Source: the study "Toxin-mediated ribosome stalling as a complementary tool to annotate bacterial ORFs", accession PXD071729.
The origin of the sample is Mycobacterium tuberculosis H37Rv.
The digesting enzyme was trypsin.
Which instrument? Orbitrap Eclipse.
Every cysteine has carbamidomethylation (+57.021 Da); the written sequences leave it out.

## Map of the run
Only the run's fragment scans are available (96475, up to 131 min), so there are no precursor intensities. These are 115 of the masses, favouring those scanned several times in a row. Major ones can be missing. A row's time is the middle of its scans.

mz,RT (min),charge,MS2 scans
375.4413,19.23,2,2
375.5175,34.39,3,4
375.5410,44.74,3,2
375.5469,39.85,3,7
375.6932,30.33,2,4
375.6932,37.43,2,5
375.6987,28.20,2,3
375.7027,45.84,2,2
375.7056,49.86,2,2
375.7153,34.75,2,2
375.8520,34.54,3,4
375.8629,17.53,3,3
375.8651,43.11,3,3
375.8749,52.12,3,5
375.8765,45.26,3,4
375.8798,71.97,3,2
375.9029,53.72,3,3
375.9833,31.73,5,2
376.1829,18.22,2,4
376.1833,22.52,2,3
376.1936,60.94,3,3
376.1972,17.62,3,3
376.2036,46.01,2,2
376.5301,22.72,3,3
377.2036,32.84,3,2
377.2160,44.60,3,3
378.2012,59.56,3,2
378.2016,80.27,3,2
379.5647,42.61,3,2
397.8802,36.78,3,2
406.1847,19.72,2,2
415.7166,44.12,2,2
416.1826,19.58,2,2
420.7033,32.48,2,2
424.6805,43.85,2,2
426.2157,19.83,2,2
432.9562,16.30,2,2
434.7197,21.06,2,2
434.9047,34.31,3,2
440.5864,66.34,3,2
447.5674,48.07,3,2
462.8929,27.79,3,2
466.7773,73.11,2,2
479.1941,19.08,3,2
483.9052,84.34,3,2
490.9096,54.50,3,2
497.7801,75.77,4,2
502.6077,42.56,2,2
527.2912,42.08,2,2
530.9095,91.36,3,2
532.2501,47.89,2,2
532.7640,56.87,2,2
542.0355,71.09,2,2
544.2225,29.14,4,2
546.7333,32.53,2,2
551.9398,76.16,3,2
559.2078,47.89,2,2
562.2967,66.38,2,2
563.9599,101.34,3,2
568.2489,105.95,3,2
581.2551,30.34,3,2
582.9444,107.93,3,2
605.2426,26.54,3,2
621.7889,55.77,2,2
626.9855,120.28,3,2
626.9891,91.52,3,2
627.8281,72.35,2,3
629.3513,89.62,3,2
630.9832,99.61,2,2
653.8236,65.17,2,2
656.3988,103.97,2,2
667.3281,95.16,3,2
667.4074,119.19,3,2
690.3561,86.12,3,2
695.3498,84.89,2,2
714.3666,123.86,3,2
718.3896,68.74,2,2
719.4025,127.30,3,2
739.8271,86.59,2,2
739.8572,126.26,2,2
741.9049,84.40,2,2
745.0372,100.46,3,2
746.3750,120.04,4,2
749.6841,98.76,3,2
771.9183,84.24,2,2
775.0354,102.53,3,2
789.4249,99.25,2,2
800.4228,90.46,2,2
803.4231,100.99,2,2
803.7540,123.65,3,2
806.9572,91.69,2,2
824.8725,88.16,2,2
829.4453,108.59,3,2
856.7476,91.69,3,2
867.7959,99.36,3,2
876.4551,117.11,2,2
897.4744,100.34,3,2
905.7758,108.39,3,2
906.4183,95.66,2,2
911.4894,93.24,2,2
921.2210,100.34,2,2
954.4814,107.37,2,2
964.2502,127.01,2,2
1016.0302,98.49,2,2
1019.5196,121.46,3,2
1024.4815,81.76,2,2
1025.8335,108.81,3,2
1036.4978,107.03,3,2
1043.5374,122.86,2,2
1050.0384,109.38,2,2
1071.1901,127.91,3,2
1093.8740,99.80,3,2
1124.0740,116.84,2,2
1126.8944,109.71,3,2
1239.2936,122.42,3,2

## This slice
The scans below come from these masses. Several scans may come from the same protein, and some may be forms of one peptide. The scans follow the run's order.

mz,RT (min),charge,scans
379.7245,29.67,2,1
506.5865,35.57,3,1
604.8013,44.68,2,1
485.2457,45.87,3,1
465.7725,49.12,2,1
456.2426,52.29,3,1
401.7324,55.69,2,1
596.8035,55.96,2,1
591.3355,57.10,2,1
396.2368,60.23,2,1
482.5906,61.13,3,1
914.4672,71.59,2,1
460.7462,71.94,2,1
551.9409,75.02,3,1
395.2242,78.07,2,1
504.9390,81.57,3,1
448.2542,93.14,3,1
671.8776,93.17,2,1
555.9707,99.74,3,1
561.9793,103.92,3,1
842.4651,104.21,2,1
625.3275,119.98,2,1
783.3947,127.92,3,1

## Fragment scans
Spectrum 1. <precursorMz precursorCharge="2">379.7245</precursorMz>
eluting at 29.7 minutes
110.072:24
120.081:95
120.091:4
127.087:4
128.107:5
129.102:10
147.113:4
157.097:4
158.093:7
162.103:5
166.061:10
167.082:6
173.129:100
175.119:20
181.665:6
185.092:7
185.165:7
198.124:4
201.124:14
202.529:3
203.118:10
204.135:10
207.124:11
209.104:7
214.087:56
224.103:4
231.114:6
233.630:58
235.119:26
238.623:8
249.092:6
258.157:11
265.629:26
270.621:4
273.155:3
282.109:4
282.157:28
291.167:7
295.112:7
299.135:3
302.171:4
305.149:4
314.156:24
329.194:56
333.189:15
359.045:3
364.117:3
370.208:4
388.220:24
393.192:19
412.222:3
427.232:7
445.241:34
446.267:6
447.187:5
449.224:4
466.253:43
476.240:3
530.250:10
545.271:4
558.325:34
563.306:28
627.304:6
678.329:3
Putative peptide: TVLGPSGK 99%
Protein: Probable fatty acid synthase Fas (Fatty acid synthetase) (fas, P95029)
Ion assignments: 129.102: y1-H2O | 147.113: y1 | 173.129: a2 | 201.124: b2 | 204.135: y2 | 273.155: y3-H2O | 291.167: y3 | 299.135: int GPSG | 370.208: y4-H2O | 388.220: y4 | 427.232: y5-H2O | 445.241: y5 | 558.325: y6

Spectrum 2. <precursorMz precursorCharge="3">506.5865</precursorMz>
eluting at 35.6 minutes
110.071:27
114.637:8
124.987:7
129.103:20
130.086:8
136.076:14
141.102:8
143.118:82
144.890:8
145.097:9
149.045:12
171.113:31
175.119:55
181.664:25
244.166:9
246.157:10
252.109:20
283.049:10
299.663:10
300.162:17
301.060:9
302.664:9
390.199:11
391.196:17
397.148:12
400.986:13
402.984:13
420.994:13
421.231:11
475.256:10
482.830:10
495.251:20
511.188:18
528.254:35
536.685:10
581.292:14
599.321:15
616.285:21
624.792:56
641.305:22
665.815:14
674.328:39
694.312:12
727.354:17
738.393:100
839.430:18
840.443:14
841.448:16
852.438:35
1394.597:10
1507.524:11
Putative peptide: AVVSGDHNPIHTDR 99%
Protein: Probable fatty acid synthase Fas (Fatty acid synthetase) (fas, P95029)
Ion assignments: 110.071: imm. H | 143.118: a2 | 171.113: b2 | 175.119: y1 | 252.109: int HN | 391.196: y3 | 397.148: int SGDH | 495.251: y8^2 | 528.254: y4 | 616.285: y11-NH3^2 | 624.792: y11^2 | 665.815: y12-NH3^2 | 674.328: y12^2 | 738.393: y6 | 852.438: y7

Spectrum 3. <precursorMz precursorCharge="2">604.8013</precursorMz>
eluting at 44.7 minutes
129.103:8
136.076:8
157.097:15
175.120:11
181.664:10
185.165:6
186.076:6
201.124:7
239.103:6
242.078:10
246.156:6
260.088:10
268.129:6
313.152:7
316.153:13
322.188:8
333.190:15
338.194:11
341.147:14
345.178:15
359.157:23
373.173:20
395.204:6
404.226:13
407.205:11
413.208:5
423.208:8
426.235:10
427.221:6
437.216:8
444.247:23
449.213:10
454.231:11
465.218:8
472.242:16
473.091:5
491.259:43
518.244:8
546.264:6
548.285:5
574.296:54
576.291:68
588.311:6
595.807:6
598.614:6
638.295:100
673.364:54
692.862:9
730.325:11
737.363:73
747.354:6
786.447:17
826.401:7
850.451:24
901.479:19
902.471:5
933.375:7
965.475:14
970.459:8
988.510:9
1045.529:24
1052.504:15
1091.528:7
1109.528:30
Putative peptide: VGSDLVM(+15.99)SASAR 99%
Protein: Probable fatty acid synthase Fas (Fatty acid synthetase) (fas, P95029)
Ion assignments: 129.103: a2 | 157.097: b2 | 175.120: y1 | 242.078: int GSD-H2O | 246.156: y2 | 260.088: int GSD | 316.153: int SDL | 333.190: y3 | 341.147: b4-H2O | 359.157: b4 | 373.173: int GSDL | 404.226: y4 | 444.247: a5 | 454.231: b5-H2O | 472.242: b5 | 491.259: y5 | 518.244: y10-NH3^2 | 546.264: y11-H2O^2 | 574.296: y6-CH4SO | 638.295: y6 | 673.364: y7-CH4SO | 737.363: y7 | 786.447: y8-CH4SO | 850.451: y8 | 901.479: y9-CH4SO | 965.475: y9 | 988.510: y10-CH4SO | 1045.529: y11-CH4SO | 1052.504: y10 | 1091.528: y11-H2O | 1109.528: y11

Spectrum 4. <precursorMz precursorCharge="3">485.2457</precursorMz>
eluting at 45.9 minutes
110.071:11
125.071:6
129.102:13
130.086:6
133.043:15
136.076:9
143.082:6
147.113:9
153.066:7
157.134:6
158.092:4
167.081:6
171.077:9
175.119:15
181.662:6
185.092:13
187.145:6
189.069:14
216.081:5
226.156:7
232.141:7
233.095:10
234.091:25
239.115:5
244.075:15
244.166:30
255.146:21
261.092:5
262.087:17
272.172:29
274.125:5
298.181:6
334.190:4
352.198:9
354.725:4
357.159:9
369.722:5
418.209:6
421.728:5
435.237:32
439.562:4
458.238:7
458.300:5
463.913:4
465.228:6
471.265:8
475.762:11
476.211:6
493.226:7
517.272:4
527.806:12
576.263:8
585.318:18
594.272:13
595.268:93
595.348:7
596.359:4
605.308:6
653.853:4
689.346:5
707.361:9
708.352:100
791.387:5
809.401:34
Putative peptide: M(+15.99)HDIVPRDELGR 90%
Protein: Probable fatty acid synthase Fas (Fatty acid synthetase) (fas, P95029)
Ion assignments: 110.071: imm. H | 158.092: y1-NH3 | 175.119: y1 | 232.141: y2 | 421.728: y7^2 | 463.913: precursor-CH4SO^3 | 471.265: y8^2 | 527.806: y9^2 | 585.318: y10^2 | 594.272: b5-H2O | 653.853: y11^2
Probable second peptide in the scan: CTLCYPR, 2+, precursor 485.22. Ions: 262.087: b2 | 272.172: y2 | 435.237: y3 | 595.268: y4 | 708.352: y5 | 809.401: y6

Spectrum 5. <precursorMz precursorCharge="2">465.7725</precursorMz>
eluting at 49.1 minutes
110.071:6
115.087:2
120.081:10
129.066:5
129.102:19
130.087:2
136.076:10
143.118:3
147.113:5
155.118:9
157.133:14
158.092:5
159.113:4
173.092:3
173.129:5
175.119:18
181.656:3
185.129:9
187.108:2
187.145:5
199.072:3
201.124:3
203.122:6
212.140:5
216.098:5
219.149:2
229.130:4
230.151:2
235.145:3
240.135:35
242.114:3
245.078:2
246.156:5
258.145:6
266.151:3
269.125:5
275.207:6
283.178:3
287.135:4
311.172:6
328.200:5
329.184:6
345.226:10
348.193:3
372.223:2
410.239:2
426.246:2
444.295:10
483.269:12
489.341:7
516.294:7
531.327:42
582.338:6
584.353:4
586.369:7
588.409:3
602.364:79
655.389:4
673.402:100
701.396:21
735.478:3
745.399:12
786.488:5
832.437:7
Putative peptide: GSIAASVVAR 99%
Protein: Probable fatty acid synthase Fas (Fatty acid synthetase) (fas, P95029)
Ion assignments: 157.133: int IA-CO | 158.092: y1-NH3 | 159.113: int SV-CO | 173.129: int SI-CO | 175.119: y1 | 185.129: int IA | 187.108: int SV | 201.124: int SI | 229.130: y2-NH3 | 230.151: a3 | 240.135: b3-H2O | 246.156: y2 | 258.145: b3 | 311.172: b4-H2O | 328.200: y3-NH3 | 329.184: b4 | 345.226: y3 | 444.295: y4 | 531.327: y5 | 584.353: y6-H2O | 602.364: y6 | 655.389: y7-H2O | 673.402: y7 | 786.488: y8

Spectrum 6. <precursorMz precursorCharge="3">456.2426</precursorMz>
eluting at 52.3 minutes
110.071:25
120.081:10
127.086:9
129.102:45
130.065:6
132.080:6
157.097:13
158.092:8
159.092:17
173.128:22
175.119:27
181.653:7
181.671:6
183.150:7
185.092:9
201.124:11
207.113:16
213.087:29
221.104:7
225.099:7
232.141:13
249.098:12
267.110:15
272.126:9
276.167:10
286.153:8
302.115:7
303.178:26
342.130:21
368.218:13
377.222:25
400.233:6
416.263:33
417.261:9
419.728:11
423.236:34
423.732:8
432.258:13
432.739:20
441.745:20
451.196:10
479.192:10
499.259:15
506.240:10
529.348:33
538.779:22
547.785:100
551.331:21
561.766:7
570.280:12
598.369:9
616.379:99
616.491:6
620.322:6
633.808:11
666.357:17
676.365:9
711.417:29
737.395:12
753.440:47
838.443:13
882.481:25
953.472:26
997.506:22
Putative peptide: KVWDTADKFTR 99%
Protein: Probable fatty acid synthase Fas (Fatty acid synthetase) (fas, P95029)
Ion assignments: 120.081: imm. F | 158.092: y1-NH3 | 159.092: imm. W | 175.119: y1 | 276.167: y2 | 419.728: y7^2 | 423.236: y3 | 551.331: y4 | 561.766: y9-NH3^2 | 570.280: y9^2 | 666.357: y5 | 737.395: y6 | 838.443: y7 | 953.472: y8
Probable second peptide in the scan: VGDPDEHSLLAGR, 3+, precursor 455.90. Ions: 157.097: b2 | 232.141: y2 | 272.126: b3 | 303.178: y3 | 416.263: y4 | 529.348: y5 | 616.379: y6 | 753.440: y7 | 882.481: y8 | 997.506: y9

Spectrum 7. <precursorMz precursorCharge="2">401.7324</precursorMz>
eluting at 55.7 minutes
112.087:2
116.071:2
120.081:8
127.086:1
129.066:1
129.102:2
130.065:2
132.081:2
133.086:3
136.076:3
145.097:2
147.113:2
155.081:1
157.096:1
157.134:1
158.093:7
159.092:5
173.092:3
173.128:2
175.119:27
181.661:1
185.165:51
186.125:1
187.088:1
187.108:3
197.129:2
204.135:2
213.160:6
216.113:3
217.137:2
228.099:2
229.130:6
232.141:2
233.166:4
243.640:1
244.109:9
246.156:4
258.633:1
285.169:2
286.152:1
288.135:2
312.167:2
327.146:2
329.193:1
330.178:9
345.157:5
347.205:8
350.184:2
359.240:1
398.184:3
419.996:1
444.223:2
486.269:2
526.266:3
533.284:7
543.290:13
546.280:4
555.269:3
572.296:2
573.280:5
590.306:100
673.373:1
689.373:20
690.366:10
Putative peptide: LVGWTAR 99%
Protein: Probable fatty acid synthase Fas (Fatty acid synthetase) (fas, P95029)
Ion assignments: 112.087: imm. R-NH3 | 129.102: int VG-CO | 145.097: int TA-CO | 155.081: int TA-H2O | 157.096: int VG | 158.093: y1-NH3 | 159.092: imm. W | 173.092: int TA | 175.119: y1 | 185.165: a2 | 213.160: b2 | 216.113: int GW-CO | 229.130: y2-NH3 | 244.109: int GW | 246.156: y2 | 258.633: y4-NH3^2 | 288.135: int WT | 327.146: int GWT-H2O | 329.193: y3-H2O | 330.178: y3-NH3 | 345.157: int GWT | 347.205: y3 | 444.223: int VGWT | 533.284: y4 | 572.296: y5-H2O | 573.280: y5-NH3 | 590.306: y5 | 689.373: y6

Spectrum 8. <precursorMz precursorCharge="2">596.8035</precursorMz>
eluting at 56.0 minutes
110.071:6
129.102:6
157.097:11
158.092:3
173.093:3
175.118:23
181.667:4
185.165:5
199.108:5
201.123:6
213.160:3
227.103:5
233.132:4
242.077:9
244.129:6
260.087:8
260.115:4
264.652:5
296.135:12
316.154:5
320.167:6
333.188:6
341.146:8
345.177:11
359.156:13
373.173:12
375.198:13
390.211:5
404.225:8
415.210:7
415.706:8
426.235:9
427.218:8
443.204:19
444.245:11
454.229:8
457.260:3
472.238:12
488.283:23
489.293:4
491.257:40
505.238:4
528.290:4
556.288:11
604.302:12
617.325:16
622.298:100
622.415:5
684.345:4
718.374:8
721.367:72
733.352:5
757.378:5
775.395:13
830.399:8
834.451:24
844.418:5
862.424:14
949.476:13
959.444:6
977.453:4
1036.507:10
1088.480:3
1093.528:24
Compared with scan 3, this peptide measures about 16.00 Da lighter. Shared peaks include scan 3's b2, b4, b5, y1, y3, y4 and y5. Shifted by that mass: that scan's y6 to 622.298, y7 to 721.367, y8 to 834.451, y9 to 949.476, y10 to 1036.507.
Putative peptide: VGSDLVMSASAR 99%
Protein: Probable fatty acid synthase Fas (Fatty acid synthetase) (fas, P95029)
Ion assignments: 129.102: a2 | 157.097: b2 | 158.092: y1-NH3 | 175.118: y1 | 185.165: int LV-CO | 213.160: int LV | 242.077: int GSD-H2O | 244.129: b3 | 260.087: int GSD | 333.188: y3 | 341.146: b4-H2O | 359.156: b4 | 373.173: int GSDL | 404.225: y4 | 444.245: a5 | 454.229: b5-H2O | 472.238: b5 | 491.257: y5 | 622.298: y6 | 721.367: y7 | 834.451: y8 | 949.476: y9 | 1036.507: y10 | 1093.528: y11
Probable second peptide in the scan: ASHFIQEDSGTELAER, 3+, precursor 597.28. Ions: 296.135: b3 | 375.198: y3 | 443.204: b4 | 488.283: y4 | 556.288: b5 | 617.325: y5 | 684.345: b6 | 718.374: y6 | 775.395: y7 | 862.424: y8 | 977.453: y9

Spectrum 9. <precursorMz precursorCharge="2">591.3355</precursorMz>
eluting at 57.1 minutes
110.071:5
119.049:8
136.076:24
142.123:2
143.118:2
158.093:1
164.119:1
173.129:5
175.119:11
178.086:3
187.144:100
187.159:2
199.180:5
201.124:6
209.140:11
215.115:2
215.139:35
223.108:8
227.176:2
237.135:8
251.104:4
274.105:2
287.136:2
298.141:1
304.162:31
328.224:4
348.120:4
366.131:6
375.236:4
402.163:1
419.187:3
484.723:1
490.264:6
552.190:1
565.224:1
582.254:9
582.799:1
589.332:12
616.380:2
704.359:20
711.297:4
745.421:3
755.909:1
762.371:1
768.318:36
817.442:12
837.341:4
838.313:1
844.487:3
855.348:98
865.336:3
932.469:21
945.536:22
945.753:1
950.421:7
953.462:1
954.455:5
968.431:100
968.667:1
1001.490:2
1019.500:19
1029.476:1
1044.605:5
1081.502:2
Putative peptide: HVTVEVALGTR 90%
Protein: Probable fatty acid synthase Fas (Fatty acid synthetase) (fas, P95029)
Ion assignments: 110.071: imm. H | 158.093: y1-NH3 | 175.119: y1 | 209.140: a2 | 237.135: b2 | 616.380: y6 | 745.421: y7 | 844.487: y8 | 945.536: y9 | 1044.605: y10
Probable second peptide in the scan: TLLSGEYDER, 2+, precursor 591.79. Ions: 215.139: b2 | 304.162: y2 | 328.224: b3 | 419.187: y3 | 582.254: y4 | 711.297: y5 | 768.318: y6 | 855.348: y7 | 968.431: y8

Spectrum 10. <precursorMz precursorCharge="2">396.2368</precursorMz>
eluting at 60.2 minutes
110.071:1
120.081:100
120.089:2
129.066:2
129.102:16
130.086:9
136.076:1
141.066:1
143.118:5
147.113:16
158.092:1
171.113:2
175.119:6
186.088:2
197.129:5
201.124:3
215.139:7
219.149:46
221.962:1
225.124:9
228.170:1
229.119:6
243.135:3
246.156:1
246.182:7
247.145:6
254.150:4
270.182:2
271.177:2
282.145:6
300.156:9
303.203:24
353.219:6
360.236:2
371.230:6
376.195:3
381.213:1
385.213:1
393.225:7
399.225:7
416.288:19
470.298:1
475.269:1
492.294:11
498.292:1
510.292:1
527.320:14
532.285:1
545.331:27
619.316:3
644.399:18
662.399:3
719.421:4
Putative peptide: FVEIGVK 99%
Protein: Probable fatty acid synthase Fas (Fatty acid synthetase) (fas, P95029)
Ion assignments: 120.081: imm. F | 129.102: y1-H2O | 130.086: y1-NH3 | 143.118: int IG-CO | 147.113: y1 | 171.113: int IG | 201.124: int VE-CO | 215.139: int EI-CO | 219.149: a2 | 225.124: int EI-H2O | 228.170: y2-H2O | 229.119: int VE | 243.135: int EI | 246.182: y2 | 247.145: b2 | 270.182: int IGV | 282.145: int EIG-H2O | 300.156: int EIG | 303.203: y3 | 399.225: int VEIG | 416.288: y4 | 527.320: y5-H2O | 545.331: y5 | 644.399: y6
Probable second peptide in the scan: AGGLVFAR, 2+, precursor 395.73. Ions: 129.066: b2 | 175.119: y1 | 186.088: b3 | 246.156: y2 | 393.225: y3 | 492.294: y4 | 662.399: y6 | 719.421: y7

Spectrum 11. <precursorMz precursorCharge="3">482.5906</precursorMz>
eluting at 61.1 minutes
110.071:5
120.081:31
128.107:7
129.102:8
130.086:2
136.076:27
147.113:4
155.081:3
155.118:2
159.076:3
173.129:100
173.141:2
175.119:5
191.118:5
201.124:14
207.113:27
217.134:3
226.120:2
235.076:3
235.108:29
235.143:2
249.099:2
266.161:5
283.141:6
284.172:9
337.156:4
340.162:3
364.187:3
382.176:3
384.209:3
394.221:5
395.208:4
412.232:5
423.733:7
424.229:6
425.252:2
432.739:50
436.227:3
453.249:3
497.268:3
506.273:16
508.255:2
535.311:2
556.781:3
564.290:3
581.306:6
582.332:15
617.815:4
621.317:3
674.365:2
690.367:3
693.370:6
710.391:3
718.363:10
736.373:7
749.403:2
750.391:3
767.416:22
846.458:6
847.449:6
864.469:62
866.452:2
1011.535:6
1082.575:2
Putative peptide: TVYAFPGQGIQHK 99%
Protein: Probable fatty acid synthase Fas (Fatty acid synthetase) (fas, P95029)
Ion assignments: 110.071: imm. H | 120.081: imm. F | 129.102: y1-H2O | 130.086: y1-NH3 | 136.076: imm. Y | 147.113: y1 | 155.081: int PG | 173.129: a2 | 201.124: b2 | 207.113: int YA-CO | 235.108: int YA | 266.161: y2-H2O | 283.141: int PGQ | 284.172: y2 | 340.162: int PGQG | 364.187: b3 | 382.176: int YAF | 384.209: y7^2 | 394.221: y3-H2O | 395.208: y3-NH3 | 412.232: y3 | 424.229: y8-NH3^2 | 432.739: y8^2 | 453.249: int PGQGI | 506.273: y9^2 | 581.306: int PGQGIQ | 582.332: y5 | 693.370: y6-NH3 | 710.391: y6 | 718.363: b7-H2O | 736.373: b7 | 750.391: y7-NH3 | 767.416: y7 | 847.449: y8-NH3 | 864.469: y8 | 1011.535: y9 | 1082.575: y10

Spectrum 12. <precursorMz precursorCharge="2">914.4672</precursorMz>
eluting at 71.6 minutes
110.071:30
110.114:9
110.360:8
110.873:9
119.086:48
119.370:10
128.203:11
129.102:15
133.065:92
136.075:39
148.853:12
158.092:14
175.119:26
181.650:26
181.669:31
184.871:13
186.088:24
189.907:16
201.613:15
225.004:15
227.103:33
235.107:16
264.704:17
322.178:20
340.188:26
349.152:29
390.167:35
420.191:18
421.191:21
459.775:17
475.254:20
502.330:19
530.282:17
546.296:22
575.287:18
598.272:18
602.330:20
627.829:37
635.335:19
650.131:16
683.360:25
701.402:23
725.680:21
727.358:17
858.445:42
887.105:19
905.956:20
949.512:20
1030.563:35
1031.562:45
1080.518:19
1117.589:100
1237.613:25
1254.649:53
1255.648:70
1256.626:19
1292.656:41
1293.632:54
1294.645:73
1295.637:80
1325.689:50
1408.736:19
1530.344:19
Putative peptide: LPEYAHSTVEVLNAER 99%
Protein: Probable fatty acid synthase Fas (Fatty acid synthetase) (fas, P95029)
Ion assignments: 110.071: imm. H | 136.075: imm. Y | 158.092: y1-NH3 | 175.119: y1 | 322.178: b3-H2O | 340.188: b3 | 390.167: int PEY | 602.330: y5 | 627.829: y11^2 | 701.402: y6 | 905.956: precursor-NH3^2 | 1030.563: y9 | 1117.589: y10 | 1237.613: y11-NH3 | 1254.649: y11 | 1255.648: y11 13C | 1325.689: y12

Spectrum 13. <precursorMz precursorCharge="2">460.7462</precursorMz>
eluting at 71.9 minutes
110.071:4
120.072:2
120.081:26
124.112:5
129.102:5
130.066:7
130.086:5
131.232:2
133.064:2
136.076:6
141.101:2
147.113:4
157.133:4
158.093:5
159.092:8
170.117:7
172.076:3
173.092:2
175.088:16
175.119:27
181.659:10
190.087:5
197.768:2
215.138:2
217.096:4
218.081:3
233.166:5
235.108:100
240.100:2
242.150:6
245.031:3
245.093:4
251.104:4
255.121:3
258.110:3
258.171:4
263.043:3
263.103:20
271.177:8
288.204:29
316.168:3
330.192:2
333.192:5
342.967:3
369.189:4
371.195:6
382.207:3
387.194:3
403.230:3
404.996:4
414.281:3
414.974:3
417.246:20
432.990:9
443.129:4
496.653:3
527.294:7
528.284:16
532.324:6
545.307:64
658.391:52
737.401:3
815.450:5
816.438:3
Putative peptide: DFIQEIR 99%
Protein: Probable fatty acid synthase Fas (Fatty acid synthetase) (fas, P95029)
Ion assignments: 120.081: imm. F | 158.093: y1-NH3 | 175.119: y1 | 235.108: a2 | 240.100: int QE-H2O | 242.150: int IQ | 245.093: b2-H2O | 258.110: int QE | 263.103: b2 | 271.177: y2-NH3 | 288.204: y2 | 371.195: int IQE | 403.230: y6^2 | 417.246: y3 | 527.294: y4-H2O | 528.284: y4-NH3 | 545.307: y4 | 658.391: y5

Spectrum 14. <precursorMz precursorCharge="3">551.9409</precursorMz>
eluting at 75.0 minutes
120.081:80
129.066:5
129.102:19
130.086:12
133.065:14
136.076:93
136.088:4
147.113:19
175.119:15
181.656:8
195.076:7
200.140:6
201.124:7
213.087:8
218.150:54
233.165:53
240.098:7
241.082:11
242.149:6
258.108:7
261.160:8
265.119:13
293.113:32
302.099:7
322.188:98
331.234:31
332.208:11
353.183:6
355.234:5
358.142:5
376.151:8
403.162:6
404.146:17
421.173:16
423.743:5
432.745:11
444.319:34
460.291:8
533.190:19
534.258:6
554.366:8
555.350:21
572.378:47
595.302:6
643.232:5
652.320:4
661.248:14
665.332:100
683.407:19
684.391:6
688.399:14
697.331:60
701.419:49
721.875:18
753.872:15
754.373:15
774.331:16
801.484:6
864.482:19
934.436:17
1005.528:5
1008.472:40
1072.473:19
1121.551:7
Putative peptide: FLGM(+15.99)VRPGDEVDFR 99%
Protein: Probable fatty acid synthase Fas (Fatty acid synthetase) (fas, P95029)
Ion assignments: 120.081: imm. F | 175.119: y1 | 233.165: a2 | 261.160: b2 | 302.099: int GDE | 322.188: y2 | 595.302: y10^2 | 665.332: y5 | 697.331: y12^2 | 721.875: y13-CH4SO^2 | 753.872: y13^2 | 754.373: y13^2 13C | 934.436: y8

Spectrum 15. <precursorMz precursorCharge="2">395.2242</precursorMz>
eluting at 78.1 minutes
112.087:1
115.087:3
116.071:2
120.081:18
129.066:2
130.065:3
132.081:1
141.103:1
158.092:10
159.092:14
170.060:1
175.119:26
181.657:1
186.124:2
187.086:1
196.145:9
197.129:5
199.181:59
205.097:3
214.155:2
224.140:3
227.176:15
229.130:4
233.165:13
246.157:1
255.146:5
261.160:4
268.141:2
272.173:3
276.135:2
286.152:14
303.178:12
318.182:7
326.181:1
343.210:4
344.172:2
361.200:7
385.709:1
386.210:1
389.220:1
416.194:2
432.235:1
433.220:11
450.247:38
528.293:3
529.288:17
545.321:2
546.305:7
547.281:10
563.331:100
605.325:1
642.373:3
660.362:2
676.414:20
Putative peptide: none found

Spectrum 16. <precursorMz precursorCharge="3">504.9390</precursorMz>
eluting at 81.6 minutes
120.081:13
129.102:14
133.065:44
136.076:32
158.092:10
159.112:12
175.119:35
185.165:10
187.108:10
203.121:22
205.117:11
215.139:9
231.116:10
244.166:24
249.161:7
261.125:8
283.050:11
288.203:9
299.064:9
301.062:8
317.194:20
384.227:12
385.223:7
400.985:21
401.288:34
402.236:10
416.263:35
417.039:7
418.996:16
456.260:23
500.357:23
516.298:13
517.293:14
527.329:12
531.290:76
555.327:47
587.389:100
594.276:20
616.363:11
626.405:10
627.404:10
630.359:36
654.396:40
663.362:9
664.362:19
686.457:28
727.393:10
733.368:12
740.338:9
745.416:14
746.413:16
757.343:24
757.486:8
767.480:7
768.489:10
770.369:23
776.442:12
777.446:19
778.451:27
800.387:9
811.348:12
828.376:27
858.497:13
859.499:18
Putative peptide: VGIDQGAEIVDVAAR 90%
Protein: Probable fatty acid synthase Fas (Fatty acid synthetase) (fas, P95029)
Ion assignments: 129.102: a2 | 158.092: y1-NH3 | 175.119: y1 | 317.194: y3 | 416.263: y4 | 531.290: y5 | 630.359: y6 | 770.369: b8
Probable second peptide in the scan: RVAEVVLETLGTPK, 3+, precursor 504.63. Ions: 244.166: y2 | 402.236: y4 | 456.260: b4 | 555.327: b5 | 654.396: b6 | 745.416: y7 | 767.480: b7 | 858.497: y8

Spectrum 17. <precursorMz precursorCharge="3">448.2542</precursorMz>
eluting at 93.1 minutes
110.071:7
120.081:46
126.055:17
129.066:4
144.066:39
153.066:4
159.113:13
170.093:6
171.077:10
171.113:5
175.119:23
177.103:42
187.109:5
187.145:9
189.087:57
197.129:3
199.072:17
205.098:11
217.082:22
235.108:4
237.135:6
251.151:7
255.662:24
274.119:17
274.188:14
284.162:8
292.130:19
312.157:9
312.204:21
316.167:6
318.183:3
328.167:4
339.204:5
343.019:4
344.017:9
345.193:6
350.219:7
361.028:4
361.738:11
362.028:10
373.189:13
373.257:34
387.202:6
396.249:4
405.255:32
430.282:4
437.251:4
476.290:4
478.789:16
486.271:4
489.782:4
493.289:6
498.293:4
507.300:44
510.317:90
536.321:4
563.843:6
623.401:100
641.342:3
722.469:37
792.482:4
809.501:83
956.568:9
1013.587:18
Putative peptide: DTLGFSVLHVVR 99%
Protein: Probable fatty acid synthase Fas (Fatty acid synthetase) (fas, P95029)
Ion assignments: 110.071: imm. H | 120.081: imm. F | 159.113: int SV-CO | 171.113: int LG | 175.119: y1 | 177.103: int GF-CO | 187.109: int SV | 189.087: a2 | 199.072: b2-H2O | 205.098: int GF | 217.082: b2 | 235.108: int FS | 237.135: int HV | 251.151: int LH | 255.662: y4^2 | 274.119: int GFS-H2O | 274.188: y2 | 292.130: int GFS | 312.157: b3-H2O | 312.204: y5^2 | 318.183: int LGF | 350.219: int VLH | 361.738: y6^2 | 373.257: y3 | 396.249: y7-H2O^2 | 405.255: y7^2 | 437.251: int SVLH | 478.789: y8^2 | 493.289: y4-NH3 | 498.293: y9-H2O^2 | 507.300: y9^2 | 510.317: y4 | 563.843: y10^2 | 623.401: y5 | 722.469: y6 | 792.482: y7-NH3 | 809.501: y7 | 956.568: y8 | 1013.587: y9

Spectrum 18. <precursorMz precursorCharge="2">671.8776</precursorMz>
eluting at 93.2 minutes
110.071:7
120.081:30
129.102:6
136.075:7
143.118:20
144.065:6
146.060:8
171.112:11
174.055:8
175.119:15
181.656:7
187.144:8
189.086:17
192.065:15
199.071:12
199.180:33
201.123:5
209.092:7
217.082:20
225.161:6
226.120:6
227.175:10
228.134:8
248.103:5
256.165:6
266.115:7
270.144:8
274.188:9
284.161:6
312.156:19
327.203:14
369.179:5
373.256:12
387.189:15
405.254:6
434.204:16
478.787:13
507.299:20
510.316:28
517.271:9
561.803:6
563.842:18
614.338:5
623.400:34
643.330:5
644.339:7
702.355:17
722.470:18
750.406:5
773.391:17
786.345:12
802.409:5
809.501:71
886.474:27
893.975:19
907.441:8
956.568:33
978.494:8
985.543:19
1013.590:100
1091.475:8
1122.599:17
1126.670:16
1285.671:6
The same neutral mass as scan 17, in a different charge state and at about the same time. Shared peaks include that scan's y6, y7, y7^2, y8, y8^2, y9, y9^2 and y10^2.
Putative peptide: DTLGFSVLHVVR 99%
Protein: Probable fatty acid synthase Fas (Fatty acid synthetase) (fas, P95029)
Ion assignments: 110.071: imm. H | 120.081: imm. F | 143.118: int LG-CO | 171.112: int LG | 175.119: y1 | 189.086: a2 | 199.071: b2-H2O | 217.082: b2 | 274.188: y2 | 312.156: b3-H2O | 369.179: b4-H2O | 373.256: y3 | 387.189: b4 | 405.254: y7^2 | 478.787: y8^2 | 507.299: y9^2 | 510.316: y4 | 563.842: y10^2 | 623.400: y5 | 702.355: b7-H2O | 722.470: y6 | 809.501: y7 | 956.568: y8 | 1013.590: y9 | 1126.670: y10

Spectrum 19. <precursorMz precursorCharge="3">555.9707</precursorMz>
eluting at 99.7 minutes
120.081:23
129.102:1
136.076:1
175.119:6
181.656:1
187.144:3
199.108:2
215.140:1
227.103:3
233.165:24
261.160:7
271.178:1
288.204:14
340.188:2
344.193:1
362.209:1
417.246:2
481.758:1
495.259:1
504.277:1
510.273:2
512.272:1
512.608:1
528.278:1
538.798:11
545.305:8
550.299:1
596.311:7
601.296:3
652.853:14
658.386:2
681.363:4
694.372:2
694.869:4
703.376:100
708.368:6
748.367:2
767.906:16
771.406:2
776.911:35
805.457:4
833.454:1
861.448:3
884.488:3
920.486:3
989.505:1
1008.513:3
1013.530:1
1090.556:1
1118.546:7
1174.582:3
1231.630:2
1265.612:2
Against scan 13, the neutral mass is about 745.41 Da heavier. Recurring here: that scan's y1, y2, y3, y4 and y5. Shifted by that mass: that scan's b2 to 1008.513 (b8 here).
Putative peptide: LFTLDRDFIQEIR 99%
Protein: Probable fatty acid synthase Fas (Fatty acid synthetase) (fas, P95029)
Ion assignments: 120.081: imm. F | 175.119: y1 | 187.144: int TL-CO | 215.140: int TL | 233.165: a2 | 261.160: b2 | 271.178: y2-NH3 | 288.204: y2 | 362.209: b3 | 417.246: y3 | 528.278: y4-NH3 | 538.798: y8^2 | 545.305: y4 | 550.299: precursor-NH3^3 | 596.311: y9^2 | 652.853: y10^2 | 658.386: y5 | 694.372: y11-H2O^2 | 694.869: y11-NH3^2 | 703.376: y11^2 | 767.906: y12-H2O^2 | 776.911: y12^2 | 805.457: y6 | 833.454: precursor^2 | 861.448: b7 | 920.486: y7 | 1008.513: b8 | 1174.582: y9-NH3

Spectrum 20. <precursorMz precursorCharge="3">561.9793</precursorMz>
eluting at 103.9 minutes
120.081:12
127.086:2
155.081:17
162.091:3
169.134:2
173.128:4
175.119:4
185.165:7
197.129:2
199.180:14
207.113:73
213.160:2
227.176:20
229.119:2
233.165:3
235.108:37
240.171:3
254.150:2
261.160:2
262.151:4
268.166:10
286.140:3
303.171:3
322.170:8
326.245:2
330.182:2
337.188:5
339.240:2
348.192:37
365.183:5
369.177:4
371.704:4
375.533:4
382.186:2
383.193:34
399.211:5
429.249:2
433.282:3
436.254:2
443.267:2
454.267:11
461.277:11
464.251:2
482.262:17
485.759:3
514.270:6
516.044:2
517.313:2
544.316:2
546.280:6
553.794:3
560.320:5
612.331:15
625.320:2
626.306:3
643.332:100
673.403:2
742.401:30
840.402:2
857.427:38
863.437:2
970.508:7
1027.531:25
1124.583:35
Putative peptide: SFILVPGIDVPFHSR 99%
Protein: Probable fatty acid synthase Fas (Fatty acid synthetase) (fas, P95029)
Ion assignments: 120.081: imm. F | 127.086: int PG-CO | 155.081: int PG | 169.134: int VP-CO | 175.119: y1 | 185.165: int LV-CO | 197.129: int VP | 199.180: int IL-CO | 207.113: a2 | 213.160: int LV | 227.176: int IL | 229.119: int ID | 233.165: int FI-CO | 235.108: b2 | 254.150: int VPG | 261.160: int FI | 262.151: y2 | 268.166: int PGI | 286.140: int GID | 322.170: y5^2 | 326.245: int ILV | 330.182: b3-H2O | 348.192: b3 | 371.704: y6^2 | 382.186: y3-NH3 | 383.193: int PGID | 399.211: y3 | 433.282: a4 | 443.267: b4-H2O | 461.277: b4 | 482.262: int PGIDV | 485.759: y8^2 | 514.270: y9^2 | 546.280: y4 | 553.794: y10-H2O^2 | 612.331: y11^2 | 625.320: y5-H2O | 626.306: y5-NH3 | 643.332: y5 | 742.401: y6 | 840.402: y7-NH3 | 857.427: y7 | 970.508: y8 | 1027.531: y9 | 1124.583: y10

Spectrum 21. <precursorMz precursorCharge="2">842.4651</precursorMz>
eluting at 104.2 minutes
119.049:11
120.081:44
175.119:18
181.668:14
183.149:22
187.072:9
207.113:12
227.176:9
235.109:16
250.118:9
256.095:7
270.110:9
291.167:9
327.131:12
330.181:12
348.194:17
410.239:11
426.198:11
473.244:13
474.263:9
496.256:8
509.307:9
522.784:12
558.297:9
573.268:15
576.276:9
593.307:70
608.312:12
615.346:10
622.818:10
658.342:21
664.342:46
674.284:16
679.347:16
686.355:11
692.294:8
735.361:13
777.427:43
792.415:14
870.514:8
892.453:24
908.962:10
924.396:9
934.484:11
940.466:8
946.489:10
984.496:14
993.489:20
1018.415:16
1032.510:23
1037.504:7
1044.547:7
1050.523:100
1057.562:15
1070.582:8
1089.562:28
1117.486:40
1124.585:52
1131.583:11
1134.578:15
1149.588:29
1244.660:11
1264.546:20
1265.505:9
Same neutral mass as scan 20, at another charge and at about the same time. Recurring here: scan 20's b2, b3, y1 and y10.
Putative peptide: SFILVPGIDVPFHSR 90%
Protein: Probable fatty acid synthase Fas (Fatty acid synthetase) (fas, P95029)
Ion assignments: 120.081: imm. F | 175.119: y1 | 207.113: a2 | 235.109: b2 | 330.181: b3-H2O | 348.194: b3 | 1124.585: y10
Probable second peptide in the scan: FSIPLAQVSPHDVAEAAIAGM(+15.99)LSGK, 3+, precursor 842.44. Ions: 291.167: y3 | 608.312: y6 | 679.347: y7 | 1134.578: y12

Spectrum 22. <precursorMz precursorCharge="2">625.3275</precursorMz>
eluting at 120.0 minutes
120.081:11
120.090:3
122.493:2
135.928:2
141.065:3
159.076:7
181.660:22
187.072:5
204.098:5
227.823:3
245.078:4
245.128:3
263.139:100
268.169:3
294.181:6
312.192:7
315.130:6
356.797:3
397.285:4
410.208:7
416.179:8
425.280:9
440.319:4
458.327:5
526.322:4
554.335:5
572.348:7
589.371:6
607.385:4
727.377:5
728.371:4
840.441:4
Putative peptide: DAQTPTLLFPF 99%
Protein: Probable fatty acid synthase Fas (Fatty acid synthetase) (fas, P95029)
Ion assignments: 120.081: imm. F | 159.076: a2 | 187.072: b2 | 245.128: y2-H2O | 263.139: y2 | 294.181: int PTL-H2O | 312.192: int PTL | 315.130: b3 | 410.208: y3 | 416.179: b4 | 572.348: int PTLLF | 840.441: b8

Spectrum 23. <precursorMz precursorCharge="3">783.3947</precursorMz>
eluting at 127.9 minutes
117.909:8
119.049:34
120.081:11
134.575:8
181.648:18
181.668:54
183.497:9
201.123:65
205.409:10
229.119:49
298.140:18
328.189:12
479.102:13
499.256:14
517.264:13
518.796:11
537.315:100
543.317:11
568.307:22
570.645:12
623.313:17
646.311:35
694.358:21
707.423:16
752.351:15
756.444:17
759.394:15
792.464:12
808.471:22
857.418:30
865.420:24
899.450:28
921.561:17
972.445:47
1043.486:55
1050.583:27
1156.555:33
Putative peptide: DLVPAEPLDEILADYDTW(+3.99)LR 35%
Protein: Probable fatty acid synthase Fas (Fatty acid synthetase) (fas, P95029), if the peptide is right
Ion assignments: 201.123: a2 | 229.119: b2 | 298.140: int PAE | 328.189: b3 | 694.358: y5 | 857.418: y6 | 972.445: y7 | 1043.486: y8 | 1156.555: y9

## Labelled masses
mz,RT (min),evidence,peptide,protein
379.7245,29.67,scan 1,TVLGPSGK,fas
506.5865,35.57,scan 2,AVVSGDHNPIHTDR,fas
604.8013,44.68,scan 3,VGSDLVM(+15.99)SASAR,fas
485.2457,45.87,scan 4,M(+15.99)HDIVPRDELGR,fas
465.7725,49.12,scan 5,GSIAASVVAR,fas
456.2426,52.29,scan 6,KVWDTADKFTR,fas
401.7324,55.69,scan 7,LVGWTAR,fas
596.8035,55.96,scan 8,VGSDLVMSASAR,fas
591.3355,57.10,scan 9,HVTVEVALGTR,fas
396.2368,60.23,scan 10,FVEIGVK,fas
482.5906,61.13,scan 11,TVYAFPGQGIQHK,fas
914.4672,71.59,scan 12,LPEYAHSTVEVLNAER,fas
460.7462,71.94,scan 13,DFIQEIR,fas
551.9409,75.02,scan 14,FLGM(+15.99)VRPGDEVDFR,fas
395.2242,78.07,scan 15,unassigned,-
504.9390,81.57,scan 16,VGIDQGAEIVDVAAR,fas
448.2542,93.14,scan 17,DTLGFSVLHVVR,fas
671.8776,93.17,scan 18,DTLGFSVLHVVR,fas
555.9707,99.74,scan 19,LFTLDRDFIQEIR,fas
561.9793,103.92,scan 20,SFILVPGIDVPFHSR,fas
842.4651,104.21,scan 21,SFILVPGIDVPFHSR,fas
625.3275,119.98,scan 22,DAQTPTLLFPF,fas
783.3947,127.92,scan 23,DLVPAEPLDEILADYDTW(+3.99)LR (only a guess),"fas, if the peptide is right"

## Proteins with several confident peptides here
- Scans 1, 2, 3, 4, 5, 6, 7, 8, 9, 10, 11, 12, 13, 14, 16, 17, 18, 19, 20, 21 and 22: 18 peptides of Probable fatty acid synthase Fas (Fatty acid synthetase) (fas, P95029). These scans cover residues 1224-1237, 1276-1296, 1300-1326, 1332-1344, 1359-1381, 1468-1479, 1554-1568, 1606-1618, 1684-1690, 1705-1720, 1866-1873, 1895-1905, 2127-2136 and 2210-2220 of its 3069 residues. Scan 23 may belong here too.